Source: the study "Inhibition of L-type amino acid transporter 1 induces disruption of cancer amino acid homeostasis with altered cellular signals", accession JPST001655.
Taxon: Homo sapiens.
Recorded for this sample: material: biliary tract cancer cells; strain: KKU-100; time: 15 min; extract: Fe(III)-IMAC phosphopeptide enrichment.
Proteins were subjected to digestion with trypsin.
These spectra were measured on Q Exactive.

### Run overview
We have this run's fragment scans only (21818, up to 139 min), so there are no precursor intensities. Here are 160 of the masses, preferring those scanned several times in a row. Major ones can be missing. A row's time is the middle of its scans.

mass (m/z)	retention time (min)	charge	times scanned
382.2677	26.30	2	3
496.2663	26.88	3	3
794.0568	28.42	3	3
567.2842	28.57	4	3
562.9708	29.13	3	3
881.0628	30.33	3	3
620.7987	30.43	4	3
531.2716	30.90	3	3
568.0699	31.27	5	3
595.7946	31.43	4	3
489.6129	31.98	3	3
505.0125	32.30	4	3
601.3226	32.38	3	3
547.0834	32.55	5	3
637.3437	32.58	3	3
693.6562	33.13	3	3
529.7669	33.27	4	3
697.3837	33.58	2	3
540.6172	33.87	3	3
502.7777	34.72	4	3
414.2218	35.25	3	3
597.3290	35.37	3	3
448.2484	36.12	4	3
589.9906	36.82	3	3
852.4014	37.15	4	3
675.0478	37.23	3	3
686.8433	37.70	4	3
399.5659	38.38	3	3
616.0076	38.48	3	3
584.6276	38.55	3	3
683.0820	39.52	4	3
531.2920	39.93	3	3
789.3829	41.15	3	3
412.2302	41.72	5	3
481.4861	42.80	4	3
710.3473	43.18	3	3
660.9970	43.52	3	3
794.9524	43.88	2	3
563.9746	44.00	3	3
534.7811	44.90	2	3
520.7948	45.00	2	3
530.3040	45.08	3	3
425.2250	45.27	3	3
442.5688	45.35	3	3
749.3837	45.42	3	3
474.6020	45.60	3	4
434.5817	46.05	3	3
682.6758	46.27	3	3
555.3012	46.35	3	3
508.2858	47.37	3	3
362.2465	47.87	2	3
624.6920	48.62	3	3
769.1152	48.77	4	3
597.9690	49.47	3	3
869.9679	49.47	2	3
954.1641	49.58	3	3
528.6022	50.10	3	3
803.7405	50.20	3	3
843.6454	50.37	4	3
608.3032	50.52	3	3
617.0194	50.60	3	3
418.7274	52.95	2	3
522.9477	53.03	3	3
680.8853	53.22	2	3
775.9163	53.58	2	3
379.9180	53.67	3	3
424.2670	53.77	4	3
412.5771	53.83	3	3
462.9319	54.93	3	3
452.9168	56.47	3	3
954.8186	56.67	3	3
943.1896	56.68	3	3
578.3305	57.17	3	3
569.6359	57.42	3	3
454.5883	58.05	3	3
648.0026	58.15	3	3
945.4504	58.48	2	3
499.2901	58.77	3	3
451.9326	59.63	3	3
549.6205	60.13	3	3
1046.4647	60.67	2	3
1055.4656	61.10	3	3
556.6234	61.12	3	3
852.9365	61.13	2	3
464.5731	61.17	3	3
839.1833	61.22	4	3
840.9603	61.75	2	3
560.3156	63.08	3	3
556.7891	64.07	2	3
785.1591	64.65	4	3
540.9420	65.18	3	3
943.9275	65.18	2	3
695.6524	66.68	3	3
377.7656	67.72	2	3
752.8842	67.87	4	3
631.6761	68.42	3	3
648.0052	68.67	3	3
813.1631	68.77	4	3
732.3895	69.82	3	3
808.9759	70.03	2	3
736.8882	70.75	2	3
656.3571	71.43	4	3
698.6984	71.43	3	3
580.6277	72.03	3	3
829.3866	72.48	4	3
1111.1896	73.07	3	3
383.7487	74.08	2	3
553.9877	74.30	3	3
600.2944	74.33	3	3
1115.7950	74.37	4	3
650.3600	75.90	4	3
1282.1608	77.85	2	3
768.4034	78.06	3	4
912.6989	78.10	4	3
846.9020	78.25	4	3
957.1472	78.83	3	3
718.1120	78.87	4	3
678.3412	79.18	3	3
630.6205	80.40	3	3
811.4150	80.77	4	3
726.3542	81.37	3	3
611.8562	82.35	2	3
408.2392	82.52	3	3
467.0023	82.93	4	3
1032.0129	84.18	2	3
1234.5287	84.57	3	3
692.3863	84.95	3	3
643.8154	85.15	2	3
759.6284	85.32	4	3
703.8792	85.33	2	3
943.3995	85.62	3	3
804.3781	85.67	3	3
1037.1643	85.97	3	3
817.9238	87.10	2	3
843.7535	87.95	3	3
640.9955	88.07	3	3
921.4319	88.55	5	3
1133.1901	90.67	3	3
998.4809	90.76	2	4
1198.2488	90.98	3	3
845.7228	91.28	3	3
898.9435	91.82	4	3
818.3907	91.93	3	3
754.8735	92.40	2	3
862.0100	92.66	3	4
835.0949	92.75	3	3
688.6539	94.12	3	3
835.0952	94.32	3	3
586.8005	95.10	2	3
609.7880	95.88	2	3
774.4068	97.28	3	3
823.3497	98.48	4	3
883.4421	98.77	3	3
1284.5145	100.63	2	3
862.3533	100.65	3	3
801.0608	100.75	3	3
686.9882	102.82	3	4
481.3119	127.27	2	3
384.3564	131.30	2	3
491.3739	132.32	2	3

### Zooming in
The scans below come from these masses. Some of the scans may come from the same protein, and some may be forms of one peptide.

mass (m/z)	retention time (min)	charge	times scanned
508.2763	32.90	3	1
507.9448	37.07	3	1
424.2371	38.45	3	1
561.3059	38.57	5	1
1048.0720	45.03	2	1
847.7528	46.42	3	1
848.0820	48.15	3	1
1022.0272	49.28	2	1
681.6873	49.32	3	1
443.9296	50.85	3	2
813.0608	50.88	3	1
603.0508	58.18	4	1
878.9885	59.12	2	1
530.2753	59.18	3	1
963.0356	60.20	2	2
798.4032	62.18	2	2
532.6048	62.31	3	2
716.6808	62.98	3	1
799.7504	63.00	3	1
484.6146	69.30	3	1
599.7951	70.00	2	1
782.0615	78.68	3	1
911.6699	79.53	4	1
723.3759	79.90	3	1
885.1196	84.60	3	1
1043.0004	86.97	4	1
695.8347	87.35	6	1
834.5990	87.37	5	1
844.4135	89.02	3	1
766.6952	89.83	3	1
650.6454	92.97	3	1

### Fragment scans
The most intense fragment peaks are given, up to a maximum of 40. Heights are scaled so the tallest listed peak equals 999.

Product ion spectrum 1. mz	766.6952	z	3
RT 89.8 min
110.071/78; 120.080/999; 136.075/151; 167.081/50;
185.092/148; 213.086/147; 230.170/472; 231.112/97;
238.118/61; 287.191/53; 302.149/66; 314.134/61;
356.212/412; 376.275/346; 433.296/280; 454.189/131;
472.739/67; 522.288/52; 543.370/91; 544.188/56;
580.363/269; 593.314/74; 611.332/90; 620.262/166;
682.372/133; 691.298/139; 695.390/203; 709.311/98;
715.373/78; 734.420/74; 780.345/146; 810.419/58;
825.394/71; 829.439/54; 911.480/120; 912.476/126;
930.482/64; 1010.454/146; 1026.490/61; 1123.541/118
Peaks accounted for: y1 +K(tmt) (376.275); y2 +G (433.296); y3 +F (580.363); y4 +D (695.390); y5 +D (810.419); y7 +DT (1026.490); y8 +P (1123.541); b1 +(tmt)-G (287.191); b2 +S(ph) (454.189); b5 +PSA (709.311); b6 +A (780.345); b2-H3PO4 (356.212); b4-H2O (620.262); b5-H3PO4 (611.332); b5-H2O (691.298); b6-H3PO4 (682.372); b7-H3PO4 (829.439); b8-H3PO4 (930.482); b8-H2O (1010.454); internal PS-H2O (167.081); internal PS (185.092); internal PD (213.086); internal PDT (314.134); internal PDTDD (544.188); immonium F (120.080); whole tag (230.170)
Peptide matches: {"(tmt)-GS(ph)PSAAFTFPDTDDFGK(tmt)": "almost certain, 99%"}
Source protein: Tetratricopeptide repeat protein 7A (TTC7A, Q9ULT0)

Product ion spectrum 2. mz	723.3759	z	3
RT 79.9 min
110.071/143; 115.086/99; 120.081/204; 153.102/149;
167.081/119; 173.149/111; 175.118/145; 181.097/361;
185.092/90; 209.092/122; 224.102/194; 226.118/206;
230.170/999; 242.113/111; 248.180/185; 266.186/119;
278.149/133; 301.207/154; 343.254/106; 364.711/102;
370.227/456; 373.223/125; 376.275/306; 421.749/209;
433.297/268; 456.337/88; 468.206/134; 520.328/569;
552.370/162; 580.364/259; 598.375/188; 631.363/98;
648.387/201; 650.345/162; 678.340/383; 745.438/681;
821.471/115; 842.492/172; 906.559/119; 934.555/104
Peaks accounted for: y1 +K(tmt) (376.275); y2 +G (433.297); y3 +S (520.328); y4 +Q (648.387); y5 +P (745.438); y5++ (373.223); y6 +P (842.492); y6++ (421.749); b1 +(tmt)-A (301.207); b2 +S(ph) (468.206); b4 +PL (678.340); y4-NH3 (631.363); y5-NH3++ (364.711); b2-H3PO4 (370.227); b4-H3PO4 (580.364); b7-H3PO4 (821.471); b8-H3PO4 (934.555); a4 (650.345); internal PS-H2O (167.081); internal PS (185.092); internal PSG-H2O (224.102); internal PQ (226.118); internal PSG (242.113); whole tag (230.170)
Peptide matches: {"(tmt)-AS(ph)PLPSGLLT(ph)PPQSGK(tmt)": "almost certain, 99%"}
Source protein: G1/S-specific cyclin-E1 (CCNE1, P24864)

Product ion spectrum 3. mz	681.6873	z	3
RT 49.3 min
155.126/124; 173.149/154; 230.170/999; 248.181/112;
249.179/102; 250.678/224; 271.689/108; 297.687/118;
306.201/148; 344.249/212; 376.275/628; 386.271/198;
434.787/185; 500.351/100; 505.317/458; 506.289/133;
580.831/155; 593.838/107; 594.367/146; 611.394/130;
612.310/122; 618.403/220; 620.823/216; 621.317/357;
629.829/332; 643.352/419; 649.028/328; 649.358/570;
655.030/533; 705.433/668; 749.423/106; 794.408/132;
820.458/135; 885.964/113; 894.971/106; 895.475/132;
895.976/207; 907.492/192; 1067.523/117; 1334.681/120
Peaks accounted for: y1 +K(tmt) (376.275); y2 +E (505.317); y3 +L (618.403); y4 +S (705.433); y5 +D (820.458); y6 +S (907.492); y7 +C(cam) (1067.523); y10 +PGL (1334.681); b1 +(tmt)-R (386.271); b2++ +R (271.689); b3-H3PO4 (611.394); b3-H3PO4++ (306.201); b9-H3PO4++ (620.823); p-H3PO4+++ (649.028); whole tag (230.170); p-H3PO4+++ isotope (649.358)
Peptide matches: {"(tmt)-RRS(ph)PGLC(cam)SDSLEK(tmt)": "almost certain, 99%"}
Source protein: Zinc finger protein 318 (ZNF318, Q5VUA4)

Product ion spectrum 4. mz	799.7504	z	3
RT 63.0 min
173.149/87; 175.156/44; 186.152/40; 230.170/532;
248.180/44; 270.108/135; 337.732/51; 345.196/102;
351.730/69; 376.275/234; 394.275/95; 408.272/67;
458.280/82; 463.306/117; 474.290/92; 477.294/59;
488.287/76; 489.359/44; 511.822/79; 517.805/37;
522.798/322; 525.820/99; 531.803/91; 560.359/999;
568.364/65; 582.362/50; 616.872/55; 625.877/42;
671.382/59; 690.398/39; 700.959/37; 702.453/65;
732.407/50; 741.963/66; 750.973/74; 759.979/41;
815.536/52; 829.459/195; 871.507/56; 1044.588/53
Peaks accounted for: y1 +K(tmt) (376.275); y2 +S (463.306); y3 +P (560.359); y5 +GD (732.407); y6 +P (829.459); b1 +(tmt)-D (345.196); b2 +K(tmt) (702.453); b2++ (351.730); b3 +L (815.536); b3++ (408.272); b4++ +C(cam) (488.287); b5-H3PO4 (1044.588); b5-H3PO4++ (522.798); b8-H3PO4++ (671.382); internal PGD (270.108); whole tag (230.170)
Peptide matches: {"(tmt)-DK(tmt)LC(cam)S(ph)PLSEPGDPSK(tmt)": "highly likely, 90%", "(tmt)-DK(tmt)LC(cam)SPLS(ph)EPGDPSK(tmt)": "less likely, 5%"}
These differ only in where the modification sits.
Source protein: Zinc finger protein 318 (ZNF318, Q5VUA4)

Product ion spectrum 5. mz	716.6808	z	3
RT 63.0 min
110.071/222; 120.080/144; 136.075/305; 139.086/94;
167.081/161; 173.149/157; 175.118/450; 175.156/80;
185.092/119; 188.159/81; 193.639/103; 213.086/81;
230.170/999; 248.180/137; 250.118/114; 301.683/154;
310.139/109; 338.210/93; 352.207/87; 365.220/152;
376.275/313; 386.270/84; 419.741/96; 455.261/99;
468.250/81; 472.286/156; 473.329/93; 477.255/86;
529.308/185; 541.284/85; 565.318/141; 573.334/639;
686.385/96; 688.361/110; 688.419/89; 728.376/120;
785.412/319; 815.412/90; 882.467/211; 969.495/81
Peaks accounted for: y1 +R (175.118); y4 +PSL (472.286); y5 +T (573.334); y6 +D (688.361); y7 +P (785.412); y8 +P (882.467); y9 +S (969.495); b1 +(tmt)-R (386.270); b1++ (193.639); y4-NH3 (455.261); b3-H3PO4++ (301.683); b4-H3PO4++ (352.207); b6-H3PO4++ (477.255); b7-H3PO4++ (541.284); internal SP-H2O (167.081); internal SP (185.092); internal PD (213.086); internal PPD (310.139); immonium F (120.080); immonium Y (136.075); whole tag (230.170)
Peptide matches: {"(tmt)-RFS(ph)TYSQSPPDTPSLR": "highly likely, 95%", "(tmt)-RFST(ph)YSQSPPDTPSLR": "less likely, 5%"}
These differ only in where the modification sits.
Source protein: Rho family-interacting cell polarization regulator 1 (RIPOR1, Q6ZS17)

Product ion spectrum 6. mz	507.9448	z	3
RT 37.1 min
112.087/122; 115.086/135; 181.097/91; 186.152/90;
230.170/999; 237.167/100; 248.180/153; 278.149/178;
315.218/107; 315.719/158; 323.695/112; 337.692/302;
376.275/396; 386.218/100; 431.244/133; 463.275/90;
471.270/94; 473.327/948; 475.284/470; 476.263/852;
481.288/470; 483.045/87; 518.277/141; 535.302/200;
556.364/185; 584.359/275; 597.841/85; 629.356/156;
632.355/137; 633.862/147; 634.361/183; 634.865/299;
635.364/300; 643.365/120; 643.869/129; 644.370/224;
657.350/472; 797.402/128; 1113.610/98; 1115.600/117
Peaks accounted for: y1 +K(tmt) (376.275); y2 +P (473.327); y2++ (237.167); b3 +(tmt)-GSG (431.244); b4 +S (518.277); b5++ +R (337.692); b6++ +P (386.218); y3-H3PO4 (556.364); b5-NH3 (657.350); b8-H3PO4++ (476.263); p-H3PO4+++ (475.284); immonium R-NH3 (112.087); whole tag (230.170)
Peptide matches: {"(tmt)-GSGSRPPT(ph)PK(tmt)": "almost certain, 99%"}
Source protein: Serine/threonine-protein kinase VRK3 (VRK3, Q8IV63)

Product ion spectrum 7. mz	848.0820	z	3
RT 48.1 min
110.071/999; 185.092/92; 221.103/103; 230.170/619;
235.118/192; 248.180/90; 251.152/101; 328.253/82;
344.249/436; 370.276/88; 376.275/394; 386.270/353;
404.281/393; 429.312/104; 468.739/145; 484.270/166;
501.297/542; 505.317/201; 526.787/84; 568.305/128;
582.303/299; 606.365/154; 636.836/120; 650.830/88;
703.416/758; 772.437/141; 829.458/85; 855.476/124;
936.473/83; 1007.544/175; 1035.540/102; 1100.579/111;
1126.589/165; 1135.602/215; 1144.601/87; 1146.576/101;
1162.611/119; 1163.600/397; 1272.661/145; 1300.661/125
Peaks accounted for: y1 +K(tmt) (376.275); y2 +E (505.317); y3 +T (606.365); y4 +P (703.416); y9 (1162.611); b1 +(tmt)-R (386.270); b2 +N(deam) (501.297); b2++ (251.152); y5-H2O (772.437); y9-H2O (1144.601); b2-NH3 (484.270); internal PS (185.092); internal HP (235.118); immonium H (110.071); whole tag (230.170)
Peptide matches: {"(tmt)-RN(deam)S(ph)NFSVQHPSSTSPTEK(tmt)": "more likely than not, 80%", "(tmt)-RNSNFSVQHPSSTS(ph)PTEK(tmt) at M+1": "less likely, 5%"}
Source protein: DNA excision repair protein ERCC-6 (ERCC6, Q03468)

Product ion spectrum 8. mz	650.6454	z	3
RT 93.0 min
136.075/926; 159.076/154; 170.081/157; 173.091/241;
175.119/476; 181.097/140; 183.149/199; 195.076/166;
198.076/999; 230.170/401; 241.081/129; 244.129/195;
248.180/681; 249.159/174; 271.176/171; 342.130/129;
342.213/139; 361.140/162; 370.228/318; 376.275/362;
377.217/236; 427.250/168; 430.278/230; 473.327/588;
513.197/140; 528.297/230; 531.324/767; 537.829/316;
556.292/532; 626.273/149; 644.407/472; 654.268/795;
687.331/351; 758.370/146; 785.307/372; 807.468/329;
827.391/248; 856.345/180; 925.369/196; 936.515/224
Peaks accounted for: nothing assigned
Peptide matches: unidentified

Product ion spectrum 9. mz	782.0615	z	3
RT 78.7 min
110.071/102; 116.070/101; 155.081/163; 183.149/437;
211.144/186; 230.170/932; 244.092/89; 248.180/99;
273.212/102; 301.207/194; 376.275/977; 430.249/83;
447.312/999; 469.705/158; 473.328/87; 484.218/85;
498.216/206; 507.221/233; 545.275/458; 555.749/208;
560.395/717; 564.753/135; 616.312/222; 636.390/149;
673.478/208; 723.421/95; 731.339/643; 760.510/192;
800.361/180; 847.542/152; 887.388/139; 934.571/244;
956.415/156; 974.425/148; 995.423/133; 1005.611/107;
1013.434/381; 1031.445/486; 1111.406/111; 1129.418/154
Peaks accounted for: y1 +K(tmt) (376.275); y2 +A (447.312); y3 +L (560.395); y4 +L (673.478); y5 +S (760.510); y6 +S (847.542); y7 +S (934.571); y8 +A (1005.611); b1 +(tmt)-A (301.207); b2 +E (430.249); b3 +D (545.275); b4 +A (616.312); b5 +D (731.339); b9 (1129.418); b6-H3PO4 (800.361); b7-H3PO4 (887.388); b8-H3PO4 (974.425); b9-H3PO4 (1031.445); b9-H2O (1111.406); a1 (273.212); internal GP (155.081); internal PL-CO (183.149); internal PL (211.144); whole tag (230.170)
Peptide matches: {"(tmt)-AEDADS(ph)SSGPLASSSLLAK(tmt)": "about even, 60%", "(tmt)-AEDADSS(ph)SGPLASSSLLAK(tmt)": "less likely, 30%", "(tmt)-AEDADSSS(ph)GPLASSSLLAK(tmt)": "less likely, 5%"}
These differ only in where the modification sits.
Source protein: DNA excision repair protein ERCC-6 (ERCC6, Q03468)

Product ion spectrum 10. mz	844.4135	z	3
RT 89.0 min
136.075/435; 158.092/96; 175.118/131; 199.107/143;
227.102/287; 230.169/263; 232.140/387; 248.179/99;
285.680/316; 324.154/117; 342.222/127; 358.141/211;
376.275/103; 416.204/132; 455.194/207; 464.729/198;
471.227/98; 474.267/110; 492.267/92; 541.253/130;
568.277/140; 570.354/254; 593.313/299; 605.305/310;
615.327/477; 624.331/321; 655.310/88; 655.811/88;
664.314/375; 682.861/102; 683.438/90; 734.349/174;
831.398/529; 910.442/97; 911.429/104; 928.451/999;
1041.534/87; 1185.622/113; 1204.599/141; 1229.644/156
Peaks accounted for: y1 +R (175.118); y2 +G (232.140); y4 +IE (474.267); y5 +M (605.305); y6 +E (734.349); y7 +P (831.398); y7++ (416.204); y8 +P (928.451); y8++ (464.729); y9 +L (1041.534); y10 +Y (1204.599); b5++ (471.227); b9++ (664.314); y1-NH3 (158.092); y8-H2O (910.442); y8-NH3 (911.429); b3-H3PO4 (570.354); b3-H3PO4++ (285.680); b4-H3PO4 (683.438); b4-H3PO4++ (342.222); b7-H2O++ (541.253); b9-H3PO4 (1229.644); b9-H3PO4++ (615.327); b9-H2O++ (655.310); internal PE-CO (199.107); internal PE (227.102); internal PPE (324.154); internal PEM (358.141); internal PPEM (455.194); internal PPEMI (568.277); immonium Y (136.075); whole tag (230.169); b9-H2O++ isotope (655.811)
Peptide matches: {"(tmt)-RTT(ph)LC(cam)GTLDYLPPEMIEGR": "about even, 60%", "(tmt)-RT(ph)TLC(cam)GTLDYLPPEMIEGR": "about even, 40%"}
These differ only in where the modification sits.
Source protein: Aurora kinase A (AURKA, O14965)

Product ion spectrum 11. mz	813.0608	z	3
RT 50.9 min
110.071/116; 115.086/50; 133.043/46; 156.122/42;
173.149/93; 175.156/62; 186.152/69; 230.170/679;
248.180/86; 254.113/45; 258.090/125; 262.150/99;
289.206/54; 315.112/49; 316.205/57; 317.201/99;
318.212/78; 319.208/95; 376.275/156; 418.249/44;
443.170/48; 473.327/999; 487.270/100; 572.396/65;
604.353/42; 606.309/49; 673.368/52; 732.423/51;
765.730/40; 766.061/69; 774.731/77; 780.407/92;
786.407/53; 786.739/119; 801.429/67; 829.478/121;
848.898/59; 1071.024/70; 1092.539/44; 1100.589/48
Peaks accounted for: y1 +K(tmt) (376.275); y2 +P (473.327); y3 +V (572.396); y4 +C(cam) (732.423); y5 +P (829.478); y8 +PSS (1100.589); b1 +(tmt)-S (317.201); b2 +T (418.249); b3-H3PO4 (487.270); a1 (289.206); p-H3PO4+++ (780.407); internal PC(cam) (258.090); internal PGC(cam) (315.112); internal PGC(cam)Q (443.170); immonium C(cam) (133.043); whole tag (230.170)
Peptide matches: {"(tmt)-STS(ph)GPRPGC(cam)QPSSPC(cam)VPK(tmt)": "more likely than not, 70%", "(tmt)-STSGPRPGC(cam)QPSS(ph)PC(cam)VPK(tmt)": "less likely, 20%", "(tmt)-STSGPRPGC(cam)QPS(ph)SPC(cam)VPK(tmt)": "less likely, 5%"}
These differ only in where the modification sits.
Source protein: TRAF-type zinc finger domain-containing protein 1 (TRAFD1, O14545)

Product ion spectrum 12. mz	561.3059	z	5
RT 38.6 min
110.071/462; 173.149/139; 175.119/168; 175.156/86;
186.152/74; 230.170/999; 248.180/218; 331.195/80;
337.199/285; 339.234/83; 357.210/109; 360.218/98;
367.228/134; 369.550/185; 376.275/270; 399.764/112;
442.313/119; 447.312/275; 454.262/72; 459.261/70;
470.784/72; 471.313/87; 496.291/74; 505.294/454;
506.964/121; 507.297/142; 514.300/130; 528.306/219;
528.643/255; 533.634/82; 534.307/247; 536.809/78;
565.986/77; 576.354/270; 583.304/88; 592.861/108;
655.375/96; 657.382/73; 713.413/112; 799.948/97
Peaks accounted for: y1 +K(tmt) (376.275); y2 +A (447.312); y3 +E (576.354); y4 +H (713.413); y4++ (357.210); y6++ +NK(tmt) (592.861); y7++ +E (657.382); y10++ +PST (799.948); y10+++ (533.634); y11+++ +P (565.986); b1 +(tmt)-H (367.228); b2 +S (454.262); b3 +E (583.304); b4++ +K(tmt) (470.784); b5-H3PO4++ (505.294); a1 (339.234); immonium H (110.071); whole tag (230.170)
Peptide matches: {"(tmt)-HSEK(tmt)S(ph)PPSTENK(tmt)HEAK(tmt)": "highly likely, 95%"}
Source protein: UPF0547 protein C16orf87 (C16orf87, Q6PH81)

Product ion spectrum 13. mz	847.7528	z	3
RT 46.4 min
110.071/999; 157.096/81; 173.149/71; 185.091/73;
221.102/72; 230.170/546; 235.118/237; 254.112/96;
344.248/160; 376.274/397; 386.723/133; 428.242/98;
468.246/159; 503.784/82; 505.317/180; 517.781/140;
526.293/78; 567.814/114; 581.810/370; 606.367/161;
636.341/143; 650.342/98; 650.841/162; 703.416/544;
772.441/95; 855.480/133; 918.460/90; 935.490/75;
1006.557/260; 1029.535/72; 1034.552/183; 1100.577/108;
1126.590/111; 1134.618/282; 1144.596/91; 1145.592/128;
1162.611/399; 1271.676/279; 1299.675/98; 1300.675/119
Peaks accounted for: y1 +K(tmt) (376.274); y2 +E (505.317); y3 +T (606.367); y4 +P (703.416); b6 (935.490); b6++ (468.246); b7 +V (1034.552); b7++ (517.781); b8 +Q (1162.611); b8++ (581.810); b9 +H (1299.675); b9++ (650.342); y5-H3PO4 (772.441); y5-H3PO4++ (386.723); b6-NH3 (918.460); b8-H2O (1144.596); b8-NH3 (1145.592); a7 (1006.557); a8 (1134.618); a9 (1271.676); internal PS-CO (157.096); internal PS (185.091); internal HP (235.118); immonium H (110.071); whole tag (230.170); b9 isotope (1300.675)
Peptide matches: {"(tmt)-RNSNFSVQHPSSTS(ph)PTEK(tmt)": "highly likely, 85%", "something else": "less likely, 15%"}
Source protein: DNA excision repair protein ERCC-6 (ERCC6, Q03468)

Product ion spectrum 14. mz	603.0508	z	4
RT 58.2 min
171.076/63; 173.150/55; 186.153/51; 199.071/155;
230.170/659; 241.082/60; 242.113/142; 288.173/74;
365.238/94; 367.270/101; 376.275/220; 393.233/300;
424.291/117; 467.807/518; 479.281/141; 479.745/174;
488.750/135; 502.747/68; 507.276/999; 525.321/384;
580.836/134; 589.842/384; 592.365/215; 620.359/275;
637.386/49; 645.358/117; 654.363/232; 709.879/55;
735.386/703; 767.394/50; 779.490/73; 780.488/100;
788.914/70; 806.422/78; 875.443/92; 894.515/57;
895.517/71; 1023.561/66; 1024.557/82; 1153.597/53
Peaks accounted for: y1 +K(tmt) (376.275); y2++ +K(tmt) (367.270); y3++ +N (424.291); y4++ +S (467.807); y5++ +D (525.321); y6++ +E (589.842); y7++ +E (654.363); b1 +(tmt)-Y (393.233); b2 +N (507.276); b3 +L (620.359); b4 +D (735.386); b5 +A (806.422); y6-H2O++ (580.836); y7-H2O++ (645.358); y8-H2O++ (709.879); y10-H3PO4++ (788.914); b6-H3PO4 (875.443); a1 (365.238); a2 (479.281); a3 (592.365); whole tag (230.170)
Peptide matches: {"(tmt)-YNLDAS(ph)EEEDSNK(tmt)K(tmt)": "almost certain, 99%"}
Source protein: Zinc finger Ran-binding domain-containing protein 2 (ZRANB2, O95218)

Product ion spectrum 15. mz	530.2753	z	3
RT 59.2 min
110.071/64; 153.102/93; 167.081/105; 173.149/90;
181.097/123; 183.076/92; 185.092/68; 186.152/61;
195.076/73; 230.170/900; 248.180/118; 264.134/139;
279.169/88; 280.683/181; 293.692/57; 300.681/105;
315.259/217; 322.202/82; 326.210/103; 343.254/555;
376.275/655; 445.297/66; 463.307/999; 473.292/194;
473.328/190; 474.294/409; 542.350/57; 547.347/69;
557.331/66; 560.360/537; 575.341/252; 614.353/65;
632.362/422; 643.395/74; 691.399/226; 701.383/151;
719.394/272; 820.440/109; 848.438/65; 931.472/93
Peaks accounted for: y1 +K(tmt) (376.275); y2 +S (463.307); y3 +P (560.360); y3++ (280.683); b1 +(tmt)-L (343.254); b2 +M (474.294); b3 +T (575.341); b4 +G (632.362); b5 +S (719.394); b6 +E (848.438); y2-H2O (445.297); y3-H2O (542.350); y4-H3PO4 (643.395); y4-H3PO4++ (322.202); b3-H2O (557.331); b4-H2O (614.353); b5-H2O (701.383); b7-H3PO4 (931.472); a1 (315.259); a3 (547.347); a5 (691.399); a6 (820.440); internal PS-H2O (167.081); internal PS (185.092); whole tag (230.170)
Peptide matches: {"(tmt)-LMTGSET(ph)PSK(tmt)": "almost certain, 99%"}
Source protein: Zinc finger protein 318 (ZNF318, Q5VUA4)

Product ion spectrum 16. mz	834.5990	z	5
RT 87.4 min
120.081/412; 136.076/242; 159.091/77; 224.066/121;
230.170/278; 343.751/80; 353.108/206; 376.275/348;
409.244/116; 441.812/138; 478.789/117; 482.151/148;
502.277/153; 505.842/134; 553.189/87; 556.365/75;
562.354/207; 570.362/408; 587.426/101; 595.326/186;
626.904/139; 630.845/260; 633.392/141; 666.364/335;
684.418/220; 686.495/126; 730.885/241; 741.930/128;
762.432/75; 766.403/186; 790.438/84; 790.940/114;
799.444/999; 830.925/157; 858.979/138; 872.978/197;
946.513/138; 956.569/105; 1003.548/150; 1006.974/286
Peaks accounted for: y1 +K(tmt) (376.275); y7++ (409.244); y9 +GE (1003.548); y9++ (502.277); y11++ +SV (595.326); y12++ +A (630.845); y13++ +A (666.364); y14++ +E (730.885); y15++ +A (766.403); y16++ +E (830.925); b1 +(tmt)-K(tmt) (587.426); b2 +V (686.495); b2++ (343.751); b4++ +PV (441.812); b5++ +Q (505.842); b6++ +E (570.362); b7++ +I (626.904); b8++ +D (684.418); b9++ +D (741.930); b10++ +D (799.444); b11++ +F (872.978); b10-H2O++ (790.438); immonium F (120.081); whole tag (230.170); b10-H2O++ isotope (790.940)
Peptide matches: {"(tmt)-K(tmt)VPVQEIDDDFFPS(ph)S(ph)GEEAEAASVGEGGGGGRK(tmt)": "almost certain, 98%"}
Source protein: DNA excision repair protein ERCC-6 (ERCC6, Q03468)

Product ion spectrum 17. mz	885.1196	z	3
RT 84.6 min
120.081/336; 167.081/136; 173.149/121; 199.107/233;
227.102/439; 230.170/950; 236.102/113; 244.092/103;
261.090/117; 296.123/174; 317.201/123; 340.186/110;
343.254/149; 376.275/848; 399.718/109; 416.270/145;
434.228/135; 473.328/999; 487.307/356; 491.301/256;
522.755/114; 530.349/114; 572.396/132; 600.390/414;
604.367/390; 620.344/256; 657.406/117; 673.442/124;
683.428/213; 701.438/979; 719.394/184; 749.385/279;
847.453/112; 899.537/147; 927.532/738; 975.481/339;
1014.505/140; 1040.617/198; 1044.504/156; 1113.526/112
Peaks accounted for: y1 +K(tmt) (376.275); y2 +D (491.301); y3 +E (620.344); y4 +E (749.385); y6 +PE (975.481); b1 +(tmt)-L (343.254); b3 +GS (487.307); b4 +L (600.390); b5 +T (701.438); b7 +PE (927.532); b8 +I (1040.617); y7-H3PO4 (1044.504); y7-H3PO4++ (522.755); b5-H2O (683.428); a4 (572.396); a5 (673.442); a7 (899.537); internal TP (199.107); internal PE (227.102); internal PEI (340.186); whole tag (230.170)
Peptide matches: {"(tmt)-LGSLTPEIVSTPSS(ph)PEEEDK(tmt)": "more likely than not, 80%", "something else": "less likely, 20%"}
Source protein: UBX domain-containing protein 2B (UBXN2B, Q14CS0), if the peptide is right

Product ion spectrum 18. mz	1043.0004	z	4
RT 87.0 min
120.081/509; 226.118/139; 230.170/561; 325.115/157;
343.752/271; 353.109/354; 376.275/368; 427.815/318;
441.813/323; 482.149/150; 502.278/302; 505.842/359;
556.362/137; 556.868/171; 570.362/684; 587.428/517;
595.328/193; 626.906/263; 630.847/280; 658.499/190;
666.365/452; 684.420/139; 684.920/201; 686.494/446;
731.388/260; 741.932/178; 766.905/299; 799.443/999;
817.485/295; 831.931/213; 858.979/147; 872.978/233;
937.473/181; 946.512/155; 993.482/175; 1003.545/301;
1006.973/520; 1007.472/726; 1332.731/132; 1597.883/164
The same neutral mass as scan 16, in a different charge state and at about the same time. Shared peaks include that scan's b10++, b11++, y1, y9, y9++, y11++, y12++ and y13++.
Peaks accounted for: y1 +K(tmt) (376.275); y7 (817.485); y9 +GE (1003.545); y9++ (502.278); y11++ +SV (595.328); y12++ +A (630.847); y13++ +A (666.365); b1 +(tmt)-K(tmt) (587.428); b2 +V (686.494); b2++ (343.752); b4++ +PV (441.813); b5++ +Q (505.842); b6++ +E (570.362); b7++ +I (626.906); b8++ +D (684.420); b9++ +D (741.932); b10 +D (1597.883); b10++ (799.443); b11++ +F (872.978); a2 (658.499); immonium F (120.081); whole tag (230.170); b8++ isotope (684.920)
Peptide matches: {"(tmt)-K(tmt)VPVQEIDDDFFPS(ph)S(ph)GEEAEAASVGEGGGGGRK(tmt)": "almost certain, 98%"}
Source protein: DNA excision repair protein ERCC-6 (ERCC6, Q03468)

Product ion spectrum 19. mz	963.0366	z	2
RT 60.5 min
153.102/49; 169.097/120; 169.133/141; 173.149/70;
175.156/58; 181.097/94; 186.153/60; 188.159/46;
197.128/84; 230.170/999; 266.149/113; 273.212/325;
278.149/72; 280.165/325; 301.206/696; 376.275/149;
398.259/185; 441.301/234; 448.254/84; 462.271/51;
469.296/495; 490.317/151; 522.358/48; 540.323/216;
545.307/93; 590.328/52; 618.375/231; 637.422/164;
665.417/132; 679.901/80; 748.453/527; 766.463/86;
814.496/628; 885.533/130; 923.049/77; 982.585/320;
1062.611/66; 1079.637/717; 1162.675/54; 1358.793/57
Peaks accounted for: y1 +K(tmt) (376.275); y2 +N (490.317); y3 +Q (618.375); y5 +PV (814.496); y6 +A (885.533); y7 +P (982.585); y8 +P (1079.637); y8++ (540.323); b1 +(tmt)-A (301.206); b2 +P (398.259); b3 +A (469.296); b5 +PV (665.417); y8-NH3 (1062.611); y9-H3PO4 (1162.675); y11-H3PO4 (1358.793); y11-H3PO4++ (679.901); b6-H3PO4 (748.453); a1 (273.212); a3 (441.301); a5 (637.422); internal PA (169.097); internal PV-CO (169.133); internal PV (197.128); internal PAP (266.149); internal PPAPV (462.271); internal PPAPVQ (590.328); whole tag (230.170)
Peptide matches: {"(tmt)-APAPVT(ph)PPAPVQNK(tmt)": "almost certain, 99%"}
Source protein: DNA excision repair protein ERCC-6 (ERCC6, Q03468)

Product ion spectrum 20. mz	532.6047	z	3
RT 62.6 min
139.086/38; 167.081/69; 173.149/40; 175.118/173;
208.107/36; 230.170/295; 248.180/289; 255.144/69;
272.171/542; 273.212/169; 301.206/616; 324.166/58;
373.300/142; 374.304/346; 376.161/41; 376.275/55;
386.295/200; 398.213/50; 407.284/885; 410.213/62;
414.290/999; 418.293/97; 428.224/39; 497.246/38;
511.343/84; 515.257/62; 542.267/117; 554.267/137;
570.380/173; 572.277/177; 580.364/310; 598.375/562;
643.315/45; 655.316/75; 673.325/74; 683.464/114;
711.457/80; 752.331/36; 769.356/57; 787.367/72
Peaks accounted for: y1 +R (175.118); y2 +P (272.171); b1 +(tmt)-A (301.206); b2 +L (414.290); b3 +P (511.343); b4 +S (598.375); b5 +L (711.457); y2-NH3 (255.144); y4-H3PO4 (428.224); y5-H3PO4 (515.257); y6-H3PO4 (572.277); y7-H3PO4 (673.325); y8-H3PO4 (787.367); b4-H2O (580.364); a1 (273.212); a2 (386.295); a4 (570.380); a5 (683.464); whole tag (230.170)
Peptide matches: {"(tmt)-ALPSLNTGSSS(ph)PR": "highly likely, 85%", "(tmt)-ALPSLNTGSS(ph)SPR": "less likely, 5%"}
These differ only in where the modification sits.
Source protein: TRAF-type zinc finger domain-containing protein 1 (TRAFD1, O14545)

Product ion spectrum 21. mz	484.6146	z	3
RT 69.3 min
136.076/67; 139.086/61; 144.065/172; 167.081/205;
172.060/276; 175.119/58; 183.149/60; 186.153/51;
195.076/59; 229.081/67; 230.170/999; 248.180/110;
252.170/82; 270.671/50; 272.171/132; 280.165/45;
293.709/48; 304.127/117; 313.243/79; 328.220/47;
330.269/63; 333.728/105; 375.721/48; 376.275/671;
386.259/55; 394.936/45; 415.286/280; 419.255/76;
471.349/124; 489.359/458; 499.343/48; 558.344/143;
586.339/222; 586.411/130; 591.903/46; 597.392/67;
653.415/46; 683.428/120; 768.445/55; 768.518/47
Peaks accounted for: y1 +K(tmt) (376.275); y2 +L (489.359); y3 +P (586.411); y3++ (293.709); b3 +(tmt)-NEL (586.339); y2-H2O (471.349); y4-H3PO4++ (328.220); y5-H3PO4 (768.518); b5-H3PO4 (768.445); a3 (558.344); whole tag (230.170)
Peptide matches: {"(tmt)-NELLS(ph)PLK(tmt)": "almost certain, 99%"}
Source protein: AF4/FMR2 family member 3 (AFF3, P51826)

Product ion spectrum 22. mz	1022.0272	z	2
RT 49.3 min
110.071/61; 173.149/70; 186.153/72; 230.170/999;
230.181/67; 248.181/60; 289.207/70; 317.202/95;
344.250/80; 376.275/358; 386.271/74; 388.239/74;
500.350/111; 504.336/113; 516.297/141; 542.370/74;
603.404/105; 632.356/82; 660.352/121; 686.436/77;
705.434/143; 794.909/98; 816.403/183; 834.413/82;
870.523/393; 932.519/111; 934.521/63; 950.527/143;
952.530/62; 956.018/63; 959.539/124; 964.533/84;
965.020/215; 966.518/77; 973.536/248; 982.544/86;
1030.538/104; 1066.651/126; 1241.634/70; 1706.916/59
Peaks accounted for: y1 +K(tmt) (376.275); y4 +SLE (705.434); b1 +(tmt)-R (386.271); b2 +R (542.370); whole tag (230.170)
Peptide matches: {"(tmt)-RRS(ph)PGLC(cam)SDSLEK(tmt)": "about even, 50%", "(tmt)-RRSPGLC(cam)S(ph)DSLEK(tmt)": "about even, 40%"}
These differ only in where the modification sits.
Source protein: Zinc finger protein 318 (ZNF318, Q5VUA4)

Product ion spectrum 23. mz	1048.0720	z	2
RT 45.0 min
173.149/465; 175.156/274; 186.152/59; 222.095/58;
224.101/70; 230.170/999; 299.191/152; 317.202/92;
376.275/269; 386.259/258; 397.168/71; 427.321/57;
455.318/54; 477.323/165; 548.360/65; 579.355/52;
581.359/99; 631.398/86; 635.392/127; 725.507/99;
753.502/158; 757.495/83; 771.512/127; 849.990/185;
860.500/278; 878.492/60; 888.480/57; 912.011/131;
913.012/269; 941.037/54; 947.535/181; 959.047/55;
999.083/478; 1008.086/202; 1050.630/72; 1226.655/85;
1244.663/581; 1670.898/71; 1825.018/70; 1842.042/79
Peaks accounted for: y1 +K(tmt) (376.275); y2 +T (477.323); y3 +A (548.360); y4 +S (635.392); y6 +PQ (860.500); y7 +S (947.535); y10 +PAE (1244.663); y12++ +PK(tmt) (849.990); b1 +(tmt)-S(ph) (397.168); y10-H2O (1226.655); b3-H3PO4 (753.502); b6-H3PO4 (1050.630); p-H3PO4++ (999.083); whole tag (230.170)
Peptide matches: {"(tmt)-S(ph)PK(tmt)PAESPQSATK(tmt)": "almost certain, 99%"}
Source protein: Zinc finger protein 318 (ZNF318, Q5VUA4)

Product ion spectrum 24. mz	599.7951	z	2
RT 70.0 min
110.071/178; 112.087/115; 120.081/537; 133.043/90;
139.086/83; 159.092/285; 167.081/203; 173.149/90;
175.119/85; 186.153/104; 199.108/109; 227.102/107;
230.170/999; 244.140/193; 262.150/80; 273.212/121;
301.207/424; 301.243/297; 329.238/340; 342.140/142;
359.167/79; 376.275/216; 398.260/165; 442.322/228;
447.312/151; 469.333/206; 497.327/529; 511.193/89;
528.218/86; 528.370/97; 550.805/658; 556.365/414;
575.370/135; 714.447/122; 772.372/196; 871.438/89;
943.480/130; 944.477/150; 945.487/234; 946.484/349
Peaks accounted for: y1 +R (175.119); b1 +(tmt)-V (329.238); b2 +L (442.322); b3 +N (556.365); y2-H3PO4 (244.140); y3-H3PO4 (359.167); y6-H3PO4 (772.372); a1 (301.243); a3 (528.370); p-H3PO4++ (550.805); immonium R-NH3 (112.087); immonium W (159.092); whole tag (230.170)
Peptide matches: {"(tmt)-VLNWDS(ph)R": "almost certain, 99%"}
Source protein: Ras-related protein Rab-32 (RAB32, Q13637)

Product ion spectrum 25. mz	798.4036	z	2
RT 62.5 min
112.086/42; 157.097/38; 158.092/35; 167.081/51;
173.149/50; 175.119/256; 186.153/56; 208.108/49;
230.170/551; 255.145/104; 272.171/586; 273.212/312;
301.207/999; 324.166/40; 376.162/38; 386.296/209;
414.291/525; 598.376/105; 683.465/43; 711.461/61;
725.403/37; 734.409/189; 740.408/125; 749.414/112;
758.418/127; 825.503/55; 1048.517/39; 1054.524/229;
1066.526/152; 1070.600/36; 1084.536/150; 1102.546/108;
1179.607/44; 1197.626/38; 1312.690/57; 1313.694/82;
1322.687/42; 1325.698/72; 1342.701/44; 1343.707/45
Same neutral mass as scan 20, in a different charge state and at about the same time. Recurring here: scan 20's b1, b2, b4, b5, y1 and y2.
Peaks accounted for: y1 +R (175.119); y2 +P (272.171); b1 +(tmt)-A (301.207); b2 +L (414.291); b4 +PS (598.376); b5 +L (711.461); b6 +N (825.503); b9 +TGS (1070.600); y1-NH3 (158.092); y2-NH3 (255.145); y11-H3PO4 (1084.536); y12-H3PO4 (1197.626); a1 (273.212); a2 (386.296); a5 (683.465); p-H3PO4++ (749.414); immonium R-NH3 (112.086); whole tag (230.170)
Peptide matches: {"(tmt)-ALPSLNTGSSS(ph)PR": "highly likely, 95%"}
Source protein: TRAF-type zinc finger domain-containing protein 1 (TRAFD1, O14545)

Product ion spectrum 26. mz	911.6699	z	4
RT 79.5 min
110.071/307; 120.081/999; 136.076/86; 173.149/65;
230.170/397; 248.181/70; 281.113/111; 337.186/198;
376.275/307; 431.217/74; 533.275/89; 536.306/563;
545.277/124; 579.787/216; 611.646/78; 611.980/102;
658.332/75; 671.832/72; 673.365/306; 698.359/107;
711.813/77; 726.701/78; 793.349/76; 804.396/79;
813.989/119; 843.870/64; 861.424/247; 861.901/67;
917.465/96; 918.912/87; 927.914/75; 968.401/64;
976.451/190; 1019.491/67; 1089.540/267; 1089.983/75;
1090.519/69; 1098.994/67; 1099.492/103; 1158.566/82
Peaks accounted for: nothing assigned
Peptide matches: no peptide assigned

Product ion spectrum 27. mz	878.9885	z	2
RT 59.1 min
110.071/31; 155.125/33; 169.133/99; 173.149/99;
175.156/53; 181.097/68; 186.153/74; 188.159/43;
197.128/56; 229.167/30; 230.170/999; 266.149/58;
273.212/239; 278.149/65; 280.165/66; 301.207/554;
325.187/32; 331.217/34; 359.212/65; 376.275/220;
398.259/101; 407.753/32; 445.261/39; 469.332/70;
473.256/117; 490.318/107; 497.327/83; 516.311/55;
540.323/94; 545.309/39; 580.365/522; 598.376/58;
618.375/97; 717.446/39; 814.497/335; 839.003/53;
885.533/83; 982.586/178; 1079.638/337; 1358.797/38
Compared with scan 19, this peptide measures about 168.10 Da lighter. The peaks in common include scan 19's y1, y2, y3, y5, y6, y7, y8 and y8++. Shifted by that mass: scan 19's b5 to 497.327 (b3 here).
Peaks accounted for: y1 +K(tmt) (376.275); y2 +N (490.318); y3 +Q (618.375); y4 +V (717.446); y5 +P (814.497); y6 +A (885.533); y7 +P (982.586); y8 +P (1079.638); y8++ (540.323); b1 +(tmt)-A (301.207); b2 +P (398.259); b3 +V (497.327); y11-H3PO4 (1358.797); b4-H3PO4 (580.365); a1 (273.212); a3 (469.332); internal PV-CO (169.133); internal PV (197.128); internal PPA (266.149); internal PVQ (325.187); whole tag (230.170)
Peptide matches: {"(tmt)-APVT(ph)PPAPVQNK(tmt)": "almost certain, 99%"}
Source protein: DNA excision repair protein ERCC-6 (ERCC6, Q03468)

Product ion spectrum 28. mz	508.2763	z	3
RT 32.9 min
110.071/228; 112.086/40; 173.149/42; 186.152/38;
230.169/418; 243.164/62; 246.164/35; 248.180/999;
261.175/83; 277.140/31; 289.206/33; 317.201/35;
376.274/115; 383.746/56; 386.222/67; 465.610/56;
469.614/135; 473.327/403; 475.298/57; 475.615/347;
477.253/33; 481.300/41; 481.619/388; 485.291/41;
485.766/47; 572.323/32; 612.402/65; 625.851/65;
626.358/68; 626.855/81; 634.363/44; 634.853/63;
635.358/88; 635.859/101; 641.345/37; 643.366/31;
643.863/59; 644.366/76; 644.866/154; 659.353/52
Peaks accounted for: y1 +K(tmt) (376.274); y2 +P (473.327); y4++ +HR (383.746); b1 +(tmt)-S (317.201); y3-NH3 (612.402); b2-H3PO4 (386.222); b3-H3PO4 (485.291); b4-H3PO4 (572.323); b5-H3PO4 (659.353); a1 (289.206); p-H3PO4+++ (475.615); immonium H (110.071); immonium R-NH3 (112.086); whole tag (230.169)
Peptide matches: {"(tmt)-SS(ph)VSSHRPK(tmt)": "more likely than not, 80%", "(tmt)-S(ph)SVSSHRPK(tmt)": "less likely, 10%", "(tmt)-SSVS(ph)SHRPK(tmt)": "less likely, 5%"}
These differ only in where the modification sits.
Source protein: Zinc finger protein 318 (ZNF318, Q5VUA4)

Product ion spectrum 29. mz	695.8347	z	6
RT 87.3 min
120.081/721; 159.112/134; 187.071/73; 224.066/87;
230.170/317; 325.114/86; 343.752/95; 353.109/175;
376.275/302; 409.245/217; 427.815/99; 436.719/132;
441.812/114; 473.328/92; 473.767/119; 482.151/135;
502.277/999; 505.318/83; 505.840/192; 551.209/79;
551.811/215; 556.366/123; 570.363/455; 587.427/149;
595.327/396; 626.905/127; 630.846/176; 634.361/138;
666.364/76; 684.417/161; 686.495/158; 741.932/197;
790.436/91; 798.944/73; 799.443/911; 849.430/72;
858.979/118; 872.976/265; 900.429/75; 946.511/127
Peaks accounted for: y1 +K(tmt) (376.275); y7++ (409.245); y8++ +E (473.767); y9++ +G (502.277); y10++ +V (551.811); y11++ +S (595.327); y12++ +A (630.846); y13++ +A (666.364); b1 +(tmt)-K(tmt) (587.427); b2 +V (686.495); b2++ (343.752); b4++ +PV (441.812); b5++ +Q (505.840); b6++ +E (570.363); b7++ +I (626.905); b8++ +D (684.417); b9++ +D (741.932); b10++ +D (799.443); b11++ +F (872.976); b10-H2O++ (790.436); internal GE (187.071); immonium F (120.081); whole tag (230.170)
Peptide matches: {"(tmt)-K(tmt)VPVQEIDDDFFPS(ph)S(ph)GEEAEAASVGEGGGGGRK(tmt) at M+1": "highly likely, 90%"}
Source protein: DNA excision repair protein ERCC-6 (ERCC6, Q03468)

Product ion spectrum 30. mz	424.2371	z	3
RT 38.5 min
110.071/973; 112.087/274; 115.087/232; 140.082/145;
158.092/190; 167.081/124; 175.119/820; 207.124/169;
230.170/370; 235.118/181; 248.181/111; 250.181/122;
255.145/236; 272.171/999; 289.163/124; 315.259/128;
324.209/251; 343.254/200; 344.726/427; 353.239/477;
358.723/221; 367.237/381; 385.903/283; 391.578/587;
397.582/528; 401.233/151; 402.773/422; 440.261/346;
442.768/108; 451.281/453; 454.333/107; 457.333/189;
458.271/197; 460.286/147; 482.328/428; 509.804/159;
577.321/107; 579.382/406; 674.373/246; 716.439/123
Peaks accounted for: y1 +R (175.119); y2 +P (272.171); b1 +(tmt)-L (343.254); b2++ +R (250.181); b4++ +PH (367.237); y1-NH3 (158.092); y2-NH3 (255.145); y4-H3PO4 (440.261); y5-H3PO4 (577.321); y5-H3PO4++ (289.163); y6-H3PO4 (674.373); b2-NH3 (482.328); b3-NH3 (579.382); b4-NH3 (716.439); b4-NH3++ (358.723); b6-H3PO4++ (451.281); a1 (315.259); p-H3PO4+++ (391.578); internal PH-CO (207.124); internal PH (235.118); immonium H (110.071); immonium R-NH3 (112.087); whole tag (230.170)
Peptide matches: {"(tmt)-LRPHVS(ph)PR": "almost certain, 99%"}
Source protein: Transcription factor RelB (RELB, Q01201)

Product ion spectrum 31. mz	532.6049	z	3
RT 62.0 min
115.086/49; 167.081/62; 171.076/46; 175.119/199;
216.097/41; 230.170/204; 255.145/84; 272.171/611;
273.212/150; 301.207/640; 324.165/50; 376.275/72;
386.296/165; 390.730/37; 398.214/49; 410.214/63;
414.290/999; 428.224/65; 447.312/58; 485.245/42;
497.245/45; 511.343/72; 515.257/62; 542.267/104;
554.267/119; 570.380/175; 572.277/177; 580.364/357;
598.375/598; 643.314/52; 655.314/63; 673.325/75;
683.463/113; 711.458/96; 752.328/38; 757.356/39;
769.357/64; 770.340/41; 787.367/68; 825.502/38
The same neutral mass as scan 25, at another charge and at about the same time. The peaks in common include scan 25's b1, b2, b4, b5, b6, y1 and y2.
Peaks accounted for: y1 +R (175.119); y2 +P (272.171); b1 +(tmt)-A (301.207); b2 +L (414.290); b3 +P (511.343); b4 +S (598.375); b5 +L (711.458); b6 +N (825.502); y2-NH3 (255.145); y4-H3PO4 (428.224); y5-H3PO4 (515.257); y6-H3PO4 (572.277); y7-H3PO4 (673.325); y8-H3PO4 (787.367); b4-H2O (580.364); a1 (273.212); a2 (386.296); a4 (570.380); a5 (683.463); internal NT (216.097); whole tag (230.170)
Peptide matches: {"(tmt)-ALPSLNTGSSS(ph)PR": "highly likely, 90%", "(tmt)-ALPSLNTGSS(ph)SPR": "less likely, 5%"}
These differ only in where the modification sits.
Source protein: TRAF-type zinc finger domain-containing protein 1 (TRAFD1, O14545)

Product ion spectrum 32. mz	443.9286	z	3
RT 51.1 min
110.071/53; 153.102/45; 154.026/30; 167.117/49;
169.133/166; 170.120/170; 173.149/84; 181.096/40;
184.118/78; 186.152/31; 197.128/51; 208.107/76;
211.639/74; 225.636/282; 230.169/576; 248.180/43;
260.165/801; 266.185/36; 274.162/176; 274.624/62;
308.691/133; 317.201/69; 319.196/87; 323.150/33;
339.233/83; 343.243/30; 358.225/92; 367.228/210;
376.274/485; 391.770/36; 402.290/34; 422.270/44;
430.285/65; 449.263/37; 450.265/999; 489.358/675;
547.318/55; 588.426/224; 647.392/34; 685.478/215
Peaks accounted for: nothing assigned
Peptide matches: not identified

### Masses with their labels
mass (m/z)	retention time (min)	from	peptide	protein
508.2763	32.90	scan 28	(tmt)-SS(ph)VSSHRPK(tmt) (site uncertain)	ZNF318
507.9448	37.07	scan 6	(tmt)-GSGSRPPT(ph)PK(tmt)	VRK3
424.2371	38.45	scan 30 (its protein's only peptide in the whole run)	(tmt)-LRPHVS(ph)PR	RELB (rests on one peptide)
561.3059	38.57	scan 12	(tmt)-HSEK(tmt)S(ph)PPSTENK(tmt)HEAK(tmt)	C16orf87
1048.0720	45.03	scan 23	(tmt)-S(ph)PK(tmt)PAESPQSATK(tmt)	ZNF318
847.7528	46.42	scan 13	(tmt)-RNSNFSVQHPSSTS(ph)PTEK(tmt)	ERCC6
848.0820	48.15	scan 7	(tmt)-RN(deam)S(ph)NFSVQHPSSTSPTEK(tmt) (modification uncertain)	ERCC6
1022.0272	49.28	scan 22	(tmt)-RRS(ph)PGLC(cam)SDSLEK(tmt) (site uncertain)	ZNF318
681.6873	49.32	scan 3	(tmt)-RRS(ph)PGLC(cam)SDSLEK(tmt)	ZNF318
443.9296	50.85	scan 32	no label	-
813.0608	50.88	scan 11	(tmt)-STS(ph)GPRPGC(cam)QPSSPC(cam)VPK(tmt) (site uncertain)	TRAFD1
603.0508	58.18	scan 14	(tmt)-YNLDAS(ph)EEEDSNK(tmt)K(tmt)	ZRANB2
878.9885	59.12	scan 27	(tmt)-APVT(ph)PPAPVQNK(tmt)	ERCC6
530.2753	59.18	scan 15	(tmt)-LMTGSET(ph)PSK(tmt)	ZNF318
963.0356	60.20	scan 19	(tmt)-APAPVT(ph)PPAPVQNK(tmt)	ERCC6
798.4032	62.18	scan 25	(tmt)-ALPSLNTGSSS(ph)PR	TRAFD1
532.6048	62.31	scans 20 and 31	(tmt)-ALPSLNTGSSS(ph)PR (site uncertain)	TRAFD1
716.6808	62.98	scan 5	(tmt)-RFS(ph)TYSQSPPDTPSLR (site uncertain)	RIPOR1
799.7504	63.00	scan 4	(tmt)-DK(tmt)LC(cam)S(ph)PLSEPGDPSK(tmt) (site uncertain)	ZNF318
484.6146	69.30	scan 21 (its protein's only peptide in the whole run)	(tmt)-NELLS(ph)PLK(tmt)	AFF3 (rests on one peptide)
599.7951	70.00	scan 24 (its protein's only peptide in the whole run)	(tmt)-VLNWDS(ph)R	RAB32 (rests on one peptide)
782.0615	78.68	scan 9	(tmt)-AEDADS(ph)SSGPLASSSLLAK(tmt) (site uncertain)	ERCC6
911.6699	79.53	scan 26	no label	-
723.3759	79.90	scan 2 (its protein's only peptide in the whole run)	(tmt)-AS(ph)PLPSGLLT(ph)PPQSGK(tmt)	CCNE1 (rests on one peptide)
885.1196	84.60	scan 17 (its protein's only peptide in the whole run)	(tmt)-LGSLTPEIVSTPSS(ph)PEEEDK(tmt) (uncertain)	UBXN2B, if the peptide is right (rests on one peptide)
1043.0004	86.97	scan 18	(tmt)-K(tmt)VPVQEIDDDFFPS(ph)S(ph)GEEAEAASVGEGGGGGRK(tmt)	ERCC6
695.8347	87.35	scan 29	(tmt)-K(tmt)VPVQEIDDDFFPS(ph)S(ph)GEEAEAASVGEGGGGGRK(tmt) at M+1	ERCC6
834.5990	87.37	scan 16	(tmt)-K(tmt)VPVQEIDDDFFPS(ph)S(ph)GEEAEAASVGEGGGGGRK(tmt)	ERCC6
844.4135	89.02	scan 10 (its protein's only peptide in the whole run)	(tmt)-RTT(ph)LC(cam)GTLDYLPPEMIEGR (site uncertain)	AURKA (rests on one peptide)
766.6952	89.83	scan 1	(tmt)-GS(ph)PSAAFTFPDTDDFGK(tmt)	TTC7A
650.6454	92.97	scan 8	no label	-

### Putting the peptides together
- Scans 3, 4, 15, 22, 23 and 28: 5 peptides of Zinc finger protein 318 (ZNF318, Q5VUA4). These scans cover residues 8-16, 134-146, 1037-1049, 1841-1850 and 2185-2199 of its 2279 residues.
- Scans 7, 9, 13, 16, 18, 19, 27 and 29: 5 peptides of DNA excision repair protein ERCC-6 (ERCC6, Q03468). These scans cover residues 298-311, 416-448, 1335-1352 and 1374-1392 of its 1493 residues.
- Scans 11, 20, 25 and 31: 2 peptides of TRAF-type zinc finger domain-containing protein 1 (TRAFD1, O14545). These scans cover residues 317-329 and 468-485 of its 582 residues.